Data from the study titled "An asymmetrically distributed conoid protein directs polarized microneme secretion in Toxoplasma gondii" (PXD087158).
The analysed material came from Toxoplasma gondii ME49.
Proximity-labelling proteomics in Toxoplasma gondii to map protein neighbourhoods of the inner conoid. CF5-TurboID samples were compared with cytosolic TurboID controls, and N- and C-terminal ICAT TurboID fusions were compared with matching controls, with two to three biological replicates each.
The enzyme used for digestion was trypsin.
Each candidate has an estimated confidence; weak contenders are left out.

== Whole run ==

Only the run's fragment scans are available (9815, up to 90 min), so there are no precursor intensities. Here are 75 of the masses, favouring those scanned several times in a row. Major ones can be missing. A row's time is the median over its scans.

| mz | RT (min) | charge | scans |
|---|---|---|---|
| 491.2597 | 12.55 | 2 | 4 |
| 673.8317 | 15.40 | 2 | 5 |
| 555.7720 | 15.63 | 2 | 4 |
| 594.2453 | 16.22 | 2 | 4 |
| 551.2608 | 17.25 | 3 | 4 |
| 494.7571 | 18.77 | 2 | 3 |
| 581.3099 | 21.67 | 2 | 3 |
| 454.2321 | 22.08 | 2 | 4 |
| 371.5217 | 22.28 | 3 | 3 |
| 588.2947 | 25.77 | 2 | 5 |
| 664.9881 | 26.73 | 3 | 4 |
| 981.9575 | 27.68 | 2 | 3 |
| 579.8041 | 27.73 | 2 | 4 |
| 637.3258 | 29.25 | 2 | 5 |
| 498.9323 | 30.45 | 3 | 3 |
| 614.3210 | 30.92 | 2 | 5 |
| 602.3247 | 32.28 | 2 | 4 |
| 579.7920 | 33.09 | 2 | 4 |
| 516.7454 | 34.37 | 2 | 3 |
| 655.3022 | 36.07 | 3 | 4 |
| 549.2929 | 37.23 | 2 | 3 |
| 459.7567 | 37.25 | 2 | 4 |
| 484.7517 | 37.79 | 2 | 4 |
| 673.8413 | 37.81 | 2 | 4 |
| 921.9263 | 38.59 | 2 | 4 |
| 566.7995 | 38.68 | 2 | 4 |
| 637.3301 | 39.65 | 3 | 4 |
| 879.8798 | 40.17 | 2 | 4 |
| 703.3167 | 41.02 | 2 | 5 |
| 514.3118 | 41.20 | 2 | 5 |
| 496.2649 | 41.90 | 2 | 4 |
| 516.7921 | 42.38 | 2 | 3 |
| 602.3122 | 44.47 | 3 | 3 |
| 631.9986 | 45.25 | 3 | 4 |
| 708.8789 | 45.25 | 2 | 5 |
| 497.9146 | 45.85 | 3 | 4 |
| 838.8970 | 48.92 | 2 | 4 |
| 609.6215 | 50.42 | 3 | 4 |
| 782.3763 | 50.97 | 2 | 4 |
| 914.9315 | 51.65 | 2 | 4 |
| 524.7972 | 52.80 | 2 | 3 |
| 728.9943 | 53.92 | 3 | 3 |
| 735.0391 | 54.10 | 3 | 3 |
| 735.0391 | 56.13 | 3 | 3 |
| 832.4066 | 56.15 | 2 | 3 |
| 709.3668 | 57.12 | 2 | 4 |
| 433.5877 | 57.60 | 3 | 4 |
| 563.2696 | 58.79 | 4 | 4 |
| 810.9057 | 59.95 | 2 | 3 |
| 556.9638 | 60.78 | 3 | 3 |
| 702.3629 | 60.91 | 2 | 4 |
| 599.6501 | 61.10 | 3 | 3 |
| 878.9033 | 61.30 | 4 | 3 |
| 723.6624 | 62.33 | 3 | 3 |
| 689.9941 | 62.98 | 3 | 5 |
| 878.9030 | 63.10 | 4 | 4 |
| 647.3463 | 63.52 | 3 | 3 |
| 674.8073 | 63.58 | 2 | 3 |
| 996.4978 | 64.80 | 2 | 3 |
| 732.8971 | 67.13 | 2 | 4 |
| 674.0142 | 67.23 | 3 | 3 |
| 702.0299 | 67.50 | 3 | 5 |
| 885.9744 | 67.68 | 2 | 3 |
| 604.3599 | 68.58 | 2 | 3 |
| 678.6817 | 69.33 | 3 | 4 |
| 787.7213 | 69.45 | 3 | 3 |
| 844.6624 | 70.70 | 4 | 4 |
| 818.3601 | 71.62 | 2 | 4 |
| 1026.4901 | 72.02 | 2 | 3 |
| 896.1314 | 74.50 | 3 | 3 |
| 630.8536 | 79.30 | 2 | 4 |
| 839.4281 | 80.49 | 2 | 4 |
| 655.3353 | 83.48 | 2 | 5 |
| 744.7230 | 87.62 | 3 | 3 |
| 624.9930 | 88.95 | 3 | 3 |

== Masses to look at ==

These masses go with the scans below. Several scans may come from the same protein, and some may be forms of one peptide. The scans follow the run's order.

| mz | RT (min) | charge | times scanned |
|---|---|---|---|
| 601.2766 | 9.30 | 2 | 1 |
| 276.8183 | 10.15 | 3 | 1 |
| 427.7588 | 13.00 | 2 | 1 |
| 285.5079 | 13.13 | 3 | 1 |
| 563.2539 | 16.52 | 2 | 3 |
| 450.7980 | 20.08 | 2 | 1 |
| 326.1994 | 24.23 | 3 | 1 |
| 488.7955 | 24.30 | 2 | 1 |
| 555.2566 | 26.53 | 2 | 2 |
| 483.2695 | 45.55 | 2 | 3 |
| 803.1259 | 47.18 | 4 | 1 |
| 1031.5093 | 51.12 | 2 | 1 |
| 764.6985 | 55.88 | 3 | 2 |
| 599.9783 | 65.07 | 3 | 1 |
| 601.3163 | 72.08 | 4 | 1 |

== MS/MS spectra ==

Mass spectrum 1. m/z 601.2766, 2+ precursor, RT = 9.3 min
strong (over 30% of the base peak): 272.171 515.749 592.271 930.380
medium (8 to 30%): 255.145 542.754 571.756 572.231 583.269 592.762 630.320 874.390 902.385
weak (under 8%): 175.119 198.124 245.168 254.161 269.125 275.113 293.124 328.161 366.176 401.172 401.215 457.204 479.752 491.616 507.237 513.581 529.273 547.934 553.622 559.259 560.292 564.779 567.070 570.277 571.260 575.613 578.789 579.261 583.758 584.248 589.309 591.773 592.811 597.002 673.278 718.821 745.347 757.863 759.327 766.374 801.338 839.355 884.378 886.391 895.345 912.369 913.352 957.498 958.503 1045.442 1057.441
Fragment assignments: -
Candidate: not identified

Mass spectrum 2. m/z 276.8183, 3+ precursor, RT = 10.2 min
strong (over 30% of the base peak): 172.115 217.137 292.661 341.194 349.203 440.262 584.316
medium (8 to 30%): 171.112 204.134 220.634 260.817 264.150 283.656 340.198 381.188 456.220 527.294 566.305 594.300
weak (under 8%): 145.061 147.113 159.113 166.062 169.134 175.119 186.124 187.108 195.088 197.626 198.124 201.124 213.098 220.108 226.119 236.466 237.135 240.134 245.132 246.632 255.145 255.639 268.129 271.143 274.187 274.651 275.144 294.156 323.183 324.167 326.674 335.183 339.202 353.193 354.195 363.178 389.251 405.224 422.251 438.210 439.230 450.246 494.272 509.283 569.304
Fragment assignments: internal-GS at 145.061; y(1) at 147.113; internal-IG at 171.112; y(2)-H2O at 186.124; y(2)-NH3 at 187.108; internal-HG at 195.088; y(2) at 204.134; a(2) at 217.137; y(4)^2 at 220.634; internal-VH at 237.135; b(2) at 245.132; y(5)-H2O^2 at 255.145; y(5)-NH3^2 at 255.639; y(5)^2 at 264.150; prec-NH3^3 at 271.143; y(6)-H2O^2 at 283.656; y(6)^2 at 292.661; internal-VHG at 294.156; y(3)-H2O at 323.183; y(3)-NH3 at 324.167; y(7)-H2O^2 at 340.198; y(3) at 341.194; y(7)^2 at 349.203; internal-GSVH at 381.188; y(4)-H2O at 422.251; y(4) at 440.262; y(5)-H2O at 509.283; y(5) at 527.294; y(6)-H2O at 566.305; y(6) at 584.316
Candidate: MIGSVHGK, 99%
Source protein: Eukaryotic porin protein (TGME49_263300, A0A125YUK0)

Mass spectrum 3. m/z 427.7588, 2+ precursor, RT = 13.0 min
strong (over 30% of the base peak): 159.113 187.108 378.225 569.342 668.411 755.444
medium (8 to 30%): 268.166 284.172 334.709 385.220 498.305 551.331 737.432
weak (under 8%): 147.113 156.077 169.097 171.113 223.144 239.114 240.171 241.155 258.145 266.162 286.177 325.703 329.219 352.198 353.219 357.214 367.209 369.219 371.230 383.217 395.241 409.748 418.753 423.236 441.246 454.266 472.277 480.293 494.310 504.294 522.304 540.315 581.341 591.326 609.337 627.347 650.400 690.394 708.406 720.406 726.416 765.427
Fragment assignments: y(1) at 147.113; a(2) at 159.113; b(2)-H2O at 169.097; internal-VA at 171.113; b(2) at 187.108; internal-TH at 239.114; internal-SVA at 258.145; y(2)-H2O at 266.162; b(3)-H2O at 268.166; y(2) at 284.172; b(3) at 286.177; y(6)-H2O^2 at 325.703; a(4) at 329.219; y(6)^2 at 334.709; internal-LTH at 352.198; b(4) at 357.214; y(3)-H2O at 367.209; y(7)-H2O^2 at 369.219; internal-SVAL at 371.230; y(7)^2 at 378.225; y(3) at 385.220; prec-H2O^2 at 418.753; internal-ALTH at 423.236; y(4)-H2O at 480.293; y(4) at 498.305; y(5)-H2O at 551.331; y(5) at 569.342; y(6)-H2O at 650.400; y(6) at 668.411; b(7)-H2O at 690.394; b(7) at 708.406; y(7)-H2O at 737.432; y(7) at 755.444
Candidate: VSVALTHK, 99%
Source protein: Eukaryotic porin protein (TGME49_263300, A0A125YUK0)

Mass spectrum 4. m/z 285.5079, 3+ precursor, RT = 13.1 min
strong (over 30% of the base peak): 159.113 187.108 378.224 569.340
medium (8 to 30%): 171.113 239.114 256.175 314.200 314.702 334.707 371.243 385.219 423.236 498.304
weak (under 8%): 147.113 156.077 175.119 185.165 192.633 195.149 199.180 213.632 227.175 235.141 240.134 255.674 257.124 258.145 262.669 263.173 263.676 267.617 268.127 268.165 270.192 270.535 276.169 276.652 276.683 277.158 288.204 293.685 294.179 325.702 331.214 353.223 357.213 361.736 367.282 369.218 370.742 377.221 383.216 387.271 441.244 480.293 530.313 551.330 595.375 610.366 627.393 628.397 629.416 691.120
The same neutral mass as scan 3, at another charge and at about the same time. Recurring here: that scan's b(2), b(4), y(1), y(3), y(4), y(5), y(6)^2 and y(7)^2.
Fragment assignments: y(1) at 147.113; a(2) at 159.113; internal-VA at 171.113; b(2) at 187.108; internal-TH at 239.114; internal-SVA-H2O at 240.134; internal-SVA at 258.145; b(3)-H2O at 268.165; y(5)-H2O^2 at 276.169; y(6)-H2O^2 at 325.702; y(6)^2 at 334.707; b(4) at 357.213; y(7)-H2O^2 at 369.218; y(7)^2 at 378.224; y(3) at 385.219; internal-ALTH at 423.236; y(4)-H2O at 480.293; y(4) at 498.304; y(5)-H2O at 551.330; y(5) at 569.340
Candidate: VSVALTHK, 99%
Source protein: Eukaryotic porin protein (TGME49_263300, A0A125YUK0)

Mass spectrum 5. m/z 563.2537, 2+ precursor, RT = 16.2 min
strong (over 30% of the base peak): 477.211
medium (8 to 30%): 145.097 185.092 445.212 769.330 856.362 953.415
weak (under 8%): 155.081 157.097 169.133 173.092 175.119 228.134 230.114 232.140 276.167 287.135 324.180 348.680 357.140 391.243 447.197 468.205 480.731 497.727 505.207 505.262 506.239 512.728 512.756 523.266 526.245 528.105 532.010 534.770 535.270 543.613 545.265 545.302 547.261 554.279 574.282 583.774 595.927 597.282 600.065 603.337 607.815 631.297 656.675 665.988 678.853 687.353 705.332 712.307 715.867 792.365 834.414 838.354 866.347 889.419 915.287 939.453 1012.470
Fragment assignments: a(2) at 145.097; b(2)-H2O at 155.081; internal-PS-CO at 157.097; b(2) at 173.092; y(1) at 175.119; internal-PS at 185.092; y(2) at 232.140; internal-PSGD at 357.140; y(9)-CH4SO^2 at 445.212; y(9)-H2O^2 at 468.205; y(9)^2 at 477.211; y(10)-CH4SO^2 at 480.731; y(10)^2 at 512.728; y(4) at 526.245; y(5) at 597.282; y(7)-CH4SO at 705.332; y(6) at 712.307; y(7) at 769.330; y(8)-CH4SO at 792.365; y(8)-H2O at 838.354; y(8) at 856.362; y(9)-CH4SO at 889.419; y(9) at 953.415
Candidate: TAPSGDAM(+15.99)FGR, 99%
Source protein: Eukaryotic porin protein (TGME49_263300, A0A125YUK0)

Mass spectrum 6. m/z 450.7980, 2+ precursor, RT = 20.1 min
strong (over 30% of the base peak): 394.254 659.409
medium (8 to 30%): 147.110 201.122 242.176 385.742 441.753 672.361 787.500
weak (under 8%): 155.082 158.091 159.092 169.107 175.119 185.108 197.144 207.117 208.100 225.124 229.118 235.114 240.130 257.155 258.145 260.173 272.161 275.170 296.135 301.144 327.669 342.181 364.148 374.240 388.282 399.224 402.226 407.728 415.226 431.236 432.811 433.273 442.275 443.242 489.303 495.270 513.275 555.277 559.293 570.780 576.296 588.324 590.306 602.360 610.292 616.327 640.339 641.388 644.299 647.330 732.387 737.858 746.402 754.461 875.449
Fragment assignments: y(1) at 147.110; y(2)-NH3 at 201.122; y(3)-NH3 at 258.145; internal-GLT at 272.161; y(3) at 275.170; y(8)-NH3^2 at 385.742; y(8)^2 at 394.254; y(5) at 489.303; y(7)-H2O at 641.388; y(7) at 659.409; y(8) at 787.500
Candidate: LKGLTLGAK, 99%
Source protein: Eukaryotic porin protein (TGME49_263300, A0A125YUK0)

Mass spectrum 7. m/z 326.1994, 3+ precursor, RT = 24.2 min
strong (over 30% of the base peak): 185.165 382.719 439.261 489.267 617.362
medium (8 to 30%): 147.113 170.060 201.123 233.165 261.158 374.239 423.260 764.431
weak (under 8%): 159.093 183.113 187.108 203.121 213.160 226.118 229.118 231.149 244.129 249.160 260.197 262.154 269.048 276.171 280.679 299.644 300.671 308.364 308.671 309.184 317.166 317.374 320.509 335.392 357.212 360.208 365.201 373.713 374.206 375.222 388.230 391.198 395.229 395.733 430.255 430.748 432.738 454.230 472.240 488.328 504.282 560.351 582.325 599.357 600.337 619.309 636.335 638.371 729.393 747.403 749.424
Fragment assignments: y(1) at 147.113; a(2) at 185.165; internal-DL-CO at 201.123; b(2) at 213.160; internal-DL at 229.118; y(2)-NH3 at 244.129; y(2) at 261.158; internal-FK at 276.171; y(5)-NH3^2 at 300.671; y(5)^2 at 309.184; y(3)-NH3 at 357.212; y(6)-H2O^2 at 373.713; y(6)-NH3^2 at 374.206; y(3) at 374.239; y(6)^2 at 382.719; internal-FKD at 391.198; y(7)-H2O^2 at 430.255; y(7)-NH3^2 at 430.748; y(7)^2 at 439.261; y(4)-NH3 at 472.240; b(4) at 488.328; y(4) at 489.267; internal-LFKD at 504.282; y(5)-H2O at 599.357; y(5)-NH3 at 600.337; y(5) at 617.362; y(6)-NH3 at 747.403; y(6) at 764.431
Candidate: VLFKDLNK, 99%
Source protein: Eukaryotic porin protein (TGME49_263300, A0A125YUK0)

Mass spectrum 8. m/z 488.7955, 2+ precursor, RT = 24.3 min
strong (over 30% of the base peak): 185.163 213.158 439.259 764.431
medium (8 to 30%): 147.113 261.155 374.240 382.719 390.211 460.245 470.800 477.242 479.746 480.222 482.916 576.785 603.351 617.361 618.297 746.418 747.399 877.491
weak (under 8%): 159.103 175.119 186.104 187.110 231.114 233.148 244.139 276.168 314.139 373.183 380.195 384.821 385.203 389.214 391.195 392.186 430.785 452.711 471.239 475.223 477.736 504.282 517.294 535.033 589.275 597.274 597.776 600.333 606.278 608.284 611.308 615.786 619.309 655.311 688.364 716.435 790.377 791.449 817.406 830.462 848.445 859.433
The same neutral mass as scan 7, in a different charge state and at about the same time. Recurring here: scan 7's b(2), y(1), y(2), y(3), y(5), y(6), y(6)^2 and y(7)^2.
Fragment assignments: y(1) at 147.113; a(2) at 185.163; b(2) at 213.158; y(2) at 261.155; y(3) at 374.240; y(6)^2 at 382.719; internal-FKD at 391.195; y(7)^2 at 439.259; internal-LFKD at 504.282; y(5)-NH3 at 600.333; b(5) at 603.351; y(5) at 617.361; b(6) at 716.435; y(6)-H2O at 746.418; y(6)-NH3 at 747.399; y(6) at 764.431
Candidate: VLFKDLNK, 99%
Source protein: Eukaryotic porin protein (TGME49_263300, A0A125YUK0)

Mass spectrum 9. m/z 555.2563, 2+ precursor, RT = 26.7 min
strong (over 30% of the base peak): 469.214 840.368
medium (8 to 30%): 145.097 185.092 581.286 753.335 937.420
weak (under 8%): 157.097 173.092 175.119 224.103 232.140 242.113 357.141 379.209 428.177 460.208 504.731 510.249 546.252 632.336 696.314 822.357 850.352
Against scan 5, the neutral mass is about 15.99 Da lighter. The peaks in common include that scan's b(2), y(1) and y(2). Shifted by that mass: scan 5's y(4) to 510.249, y(5) to 581.286, y(6) to 696.314, y(7) to 753.335, y(8) to 840.368.
Fragment assignments: a(2) at 145.097; internal-PS-CO at 157.097; b(2) at 173.092; y(1) at 175.119; internal-PS at 185.092; internal-PSG-H2O at 224.103; y(2) at 232.140; internal-PSG at 242.113; internal-PSGD at 357.141; y(3) at 379.209; internal-PSGDA at 428.177; y(9)-H2O^2 at 460.208; y(9)^2 at 469.214; y(10)^2 at 504.731; y(4) at 510.249; prec-H2O^2 at 546.252; y(5) at 581.286; y(6) at 696.314; y(7) at 753.335; y(8)-H2O at 822.357; y(8) at 840.368; y(9) at 937.420
Candidate: TAPSGDAMFGR, 99%
Source protein: Eukaryotic porin protein (TGME49_263300, A0A125YUK0)

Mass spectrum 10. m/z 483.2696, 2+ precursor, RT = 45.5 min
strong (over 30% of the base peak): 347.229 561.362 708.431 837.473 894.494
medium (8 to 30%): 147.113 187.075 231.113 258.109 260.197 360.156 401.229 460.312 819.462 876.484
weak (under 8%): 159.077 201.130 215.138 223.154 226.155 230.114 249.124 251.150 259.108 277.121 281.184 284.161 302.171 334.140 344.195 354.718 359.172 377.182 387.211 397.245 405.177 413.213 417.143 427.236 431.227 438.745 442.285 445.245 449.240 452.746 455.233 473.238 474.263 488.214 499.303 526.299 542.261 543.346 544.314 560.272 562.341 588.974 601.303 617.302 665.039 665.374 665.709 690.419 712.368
Fragment assignments: y(1) at 147.113; internal-TL at 215.138; a(3) at 230.114; internal-FT-H2O at 231.113; internal-FT at 249.124; b(3) at 258.109; internal-EF-H2O at 259.108; y(2) at 260.197; internal-EF at 277.121; y(5)^2 at 281.184; internal-TLS-H2O at 284.161; internal-TLS at 302.171; internal-GEF at 334.140; y(3) at 347.229; y(6)^2 at 354.718; a(4) at 377.182; b(4) at 405.177; y(8)-H2O^2 at 438.745; internal-FTLS at 449.240; y(4) at 460.312; prec-H2O^2 at 474.263; b(5)-H2O at 488.214; y(5)-H2O at 543.346; y(5) at 561.362; b(6)-H2O at 601.303; y(6)-H2O at 690.419; y(6) at 708.431; y(7)-H2O at 819.462; y(7) at 837.473; y(8)-H2O at 876.484; y(8) at 894.494
Candidate: AGEFTLSLK, 99%
Source protein: Eukaryotic porin protein (TGME49_263300, A0A125YUK0)

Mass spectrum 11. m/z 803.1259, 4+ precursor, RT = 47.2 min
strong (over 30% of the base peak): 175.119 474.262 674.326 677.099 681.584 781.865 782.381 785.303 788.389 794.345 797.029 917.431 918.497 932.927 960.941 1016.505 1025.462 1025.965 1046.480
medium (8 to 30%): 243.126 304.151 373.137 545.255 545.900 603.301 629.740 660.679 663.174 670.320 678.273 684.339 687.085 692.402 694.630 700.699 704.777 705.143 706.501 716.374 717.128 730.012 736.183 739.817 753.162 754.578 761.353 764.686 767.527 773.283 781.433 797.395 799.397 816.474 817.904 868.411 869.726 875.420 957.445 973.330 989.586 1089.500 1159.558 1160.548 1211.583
Fragment assignments: y(1) at 175.119; internal-EEN at 373.137; y(4) at 474.262; b(21)^3 at 764.686; y(7) at 788.389; y(8) at 917.431; b(18)^2 at 960.941; b(19)^2 at 1025.462; b(19)^2 iso1 at 1025.965; y(9) at 1046.480; y(10) at 1159.558
Candidate: RFQMKPEVTGTTADADDGELEENAEGLER picked at isotope +1, 90%
Source protein: Uncharacterized protein (TGME49_293360, A0A125YR47)

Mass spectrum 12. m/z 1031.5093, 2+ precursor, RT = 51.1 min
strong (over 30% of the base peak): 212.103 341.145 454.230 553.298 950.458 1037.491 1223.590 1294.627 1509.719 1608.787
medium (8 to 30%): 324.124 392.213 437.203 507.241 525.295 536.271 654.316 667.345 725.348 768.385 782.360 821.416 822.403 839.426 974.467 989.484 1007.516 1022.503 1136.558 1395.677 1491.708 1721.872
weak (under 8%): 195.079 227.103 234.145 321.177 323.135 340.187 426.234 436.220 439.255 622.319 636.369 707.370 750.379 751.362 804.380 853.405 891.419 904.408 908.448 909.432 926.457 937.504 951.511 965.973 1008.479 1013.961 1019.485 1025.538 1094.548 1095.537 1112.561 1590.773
Fragment assignments: b(2)-NH3 at 195.079; b(2) at 212.103; internal-PE at 227.103; y(2) at 234.145; y(3) at 321.177; b(3)-H2O at 323.135; internal-PEI at 340.187; b(3) at 341.145; y(4) at 392.213; a(4) at 426.234; b(4)-H2O at 436.220; b(4)-NH3 at 437.203; internal-PEIV at 439.255; b(4) at 454.230; y(5) at 507.241; b(5)-NH3 at 536.271; b(5) at 553.298; y(6) at 654.316; b(6) at 667.345; y(7) at 725.348; b(7)-H2O at 750.379; b(7)-NH3 at 751.362; b(7) at 768.385; b(8)-H2O at 821.416; b(8)-NH3 at 822.403; b(8) at 839.426; y(9) at 853.405; b(9)-H2O at 908.448; b(9)-NH3 at 909.432; b(9) at 926.457; y(10) at 950.458; y(20)-NH3^2 at 965.973; b(10)-H2O at 1007.516; y(11)-H2O at 1019.485; prec-H2O^2 at 1022.503; y(11) at 1037.491; b(11)-H2O at 1094.548; b(11)-NH3 at 1095.537; b(11) at 1112.561; y(12) at 1136.558; y(13) at 1223.590; y(14) at 1294.627; y(15) at 1395.677; y(16)-H2O at 1491.708; y(16) at 1509.719; y(17)-H2O at 1590.773; y(17) at 1608.787; y(18) at 1721.872
Candidate: NPEIVNTASVSPAGAFDASSK, 99%
Source protein: Eukaryotic porin protein (TGME49_263300, A0A125YUK0)

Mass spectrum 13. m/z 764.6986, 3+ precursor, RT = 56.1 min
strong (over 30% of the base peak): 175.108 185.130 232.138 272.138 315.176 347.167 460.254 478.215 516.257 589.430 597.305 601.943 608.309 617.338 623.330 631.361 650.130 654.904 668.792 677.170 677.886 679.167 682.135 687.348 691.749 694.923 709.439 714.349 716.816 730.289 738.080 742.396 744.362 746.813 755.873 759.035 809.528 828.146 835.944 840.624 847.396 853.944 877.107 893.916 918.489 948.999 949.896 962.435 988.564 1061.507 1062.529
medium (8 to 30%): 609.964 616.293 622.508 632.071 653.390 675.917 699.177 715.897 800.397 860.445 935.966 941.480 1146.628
Fragment assignments: a(2) at 175.108; y(2) at 232.138; y(3) at 347.167; y(4) at 460.254; b(10)^2 at 516.257; b(12)^2 at 616.293; b(14)-H2O^2 at 714.349; prec-NH3^3 at 759.035; b(8) at 847.396; y(8) at 962.435; y(9) at 1061.507
Candidate: TTDNKSAELAAEVDC(+57.02)NLLDGR, 90%
Source protein: Eukaryotic porin protein (TGME49_263300, A0A125YUK0)

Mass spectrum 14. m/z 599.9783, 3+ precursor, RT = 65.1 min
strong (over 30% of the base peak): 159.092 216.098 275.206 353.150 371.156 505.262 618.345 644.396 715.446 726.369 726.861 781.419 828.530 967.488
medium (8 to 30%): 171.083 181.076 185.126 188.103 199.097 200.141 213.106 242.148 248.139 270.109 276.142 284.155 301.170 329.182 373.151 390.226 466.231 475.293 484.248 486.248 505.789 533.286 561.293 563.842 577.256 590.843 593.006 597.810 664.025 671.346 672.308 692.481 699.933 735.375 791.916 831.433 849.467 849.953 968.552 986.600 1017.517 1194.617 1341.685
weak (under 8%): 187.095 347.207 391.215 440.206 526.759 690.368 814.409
Fragment assignments: imm(W) at 159.092; a(2) at 188.103; b(2) at 216.098; internal-IQ at 242.148; y(2) at 275.206; b(3) at 329.182; y(7)^2 at 484.248; y(4) at 505.262; y(10)^2 at 597.810; y(5) at 618.345; y(11)^2 at 671.346; y(12)-H2O^2 at 726.369; y(12)-NH3^2 at 726.861; y(12)^2 at 735.375; y(13)^2 at 791.916; b(8)-NH3 at 814.409; b(8) at 831.433; y(7) at 967.488; b(9) at 1017.517; y(10) at 1194.617; y(11) at 1341.685
Candidate: TNIQFGGLWYLN(+0.98)DKK, 85% / none of these, 15%
Source protein: Eukaryotic porin protein (TGME49_263300, A0A125YUK0)

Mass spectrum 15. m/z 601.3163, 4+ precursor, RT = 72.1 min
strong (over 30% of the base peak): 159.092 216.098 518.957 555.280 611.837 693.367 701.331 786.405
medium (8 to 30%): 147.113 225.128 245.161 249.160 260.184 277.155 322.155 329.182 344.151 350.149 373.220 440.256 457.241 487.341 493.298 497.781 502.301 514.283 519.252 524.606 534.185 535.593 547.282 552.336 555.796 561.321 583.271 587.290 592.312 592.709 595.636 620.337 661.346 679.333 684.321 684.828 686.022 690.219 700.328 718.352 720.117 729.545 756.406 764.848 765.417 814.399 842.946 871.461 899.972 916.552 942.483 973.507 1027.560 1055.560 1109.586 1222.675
Relative to scan 14, the neutral mass is about 604.32 Da heavier. Shared peaks include that scan's b(2) and b(3). Shifted by that mass, divided by the ion's charge: that scan's y(4) to 1109.586 (y(9) here), y(5) to 1222.675 (y(10) here), y(7)^2 to 786.405 (y(12)^2 here), y(10)^2 to 899.972 (y(15)^2 here), y(11)^2 to 973.507 (y(16)^2 here).
Fragment assignments: y(1) at 147.113; imm(W) at 159.092; b(2) at 216.098; internal-YL-CO at 249.160; internal-YL at 277.155; internal-WY-CO at 322.155; b(3) at 329.182; internal-WY at 350.149; b(4) at 457.241; y(8)^2 at 497.781; y(12)^3 at 524.606; y(10)^2 at 611.837; y(11)^2 at 693.367; b(7)-NH3 at 701.331; b(7) at 718.352; y(12)^2 at 786.405; y(13)^2 at 842.946; y(14)^2 at 871.461; y(15)^2 at 899.972; y(16)^2 at 973.507; y(9) at 1109.586; y(10) at 1222.675
Candidate: TNIQFGGLWYLN(+0.98)DKKDTFLK, 95%
Source protein: Eukaryotic porin protein (TGME49_263300, A0A125YUK0)

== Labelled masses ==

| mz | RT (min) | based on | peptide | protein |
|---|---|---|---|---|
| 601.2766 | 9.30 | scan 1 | no label | - |
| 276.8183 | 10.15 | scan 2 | MIGSVHGK | Eukaryotic porin protein (A0A125YUK0) |
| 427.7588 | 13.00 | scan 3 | VSVALTHK | Eukaryotic porin protein (A0A125YUK0) |
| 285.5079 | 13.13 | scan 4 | VSVALTHK | Eukaryotic porin protein (A0A125YUK0) |
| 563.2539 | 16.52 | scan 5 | TAPSGDAM(+15.99)FGR | Eukaryotic porin protein (A0A125YUK0) |
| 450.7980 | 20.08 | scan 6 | LKGLTLGAK | Eukaryotic porin protein (A0A125YUK0) |
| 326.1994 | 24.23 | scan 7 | VLFKDLNK | Eukaryotic porin protein (A0A125YUK0) |
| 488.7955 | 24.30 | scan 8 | VLFKDLNK | Eukaryotic porin protein (A0A125YUK0) |
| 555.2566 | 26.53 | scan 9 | TAPSGDAMFGR | Eukaryotic porin protein (A0A125YUK0) |
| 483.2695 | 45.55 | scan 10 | AGEFTLSLK | Eukaryotic porin protein (A0A125YUK0) |
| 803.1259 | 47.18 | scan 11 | RFQMKPEVTGTTADADDGELEENAEGLER picked at isotope +1 | Uncharacterized protein (A0A125YR47) |
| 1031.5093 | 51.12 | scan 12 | NPEIVNTASVSPAGAFDASSK | Eukaryotic porin protein (A0A125YUK0) |
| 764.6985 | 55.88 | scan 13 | TTDNKSAELAAEVDC(+57.02)NLLDGR | Eukaryotic porin protein (A0A125YUK0) |
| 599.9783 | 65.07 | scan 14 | TNIQFGGLWYLN(+0.98)DKK | Eukaryotic porin protein (A0A125YUK0) |
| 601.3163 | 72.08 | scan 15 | TNIQFGGLWYLN(+0.98)DKKDTFLK | Eukaryotic porin protein (A0A125YUK0) |

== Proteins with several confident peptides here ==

- Scans 2, 3, 4, 5, 6, 7, 8, 9, 10, 12, 13, 14 and 15: 10 peptides of Eukaryotic porin protein (TGME49_263300, A0A125YUK0). These scans cover residues 2-9, 35-55, 86-94, 172-240 and 249-256 of its 290 residues.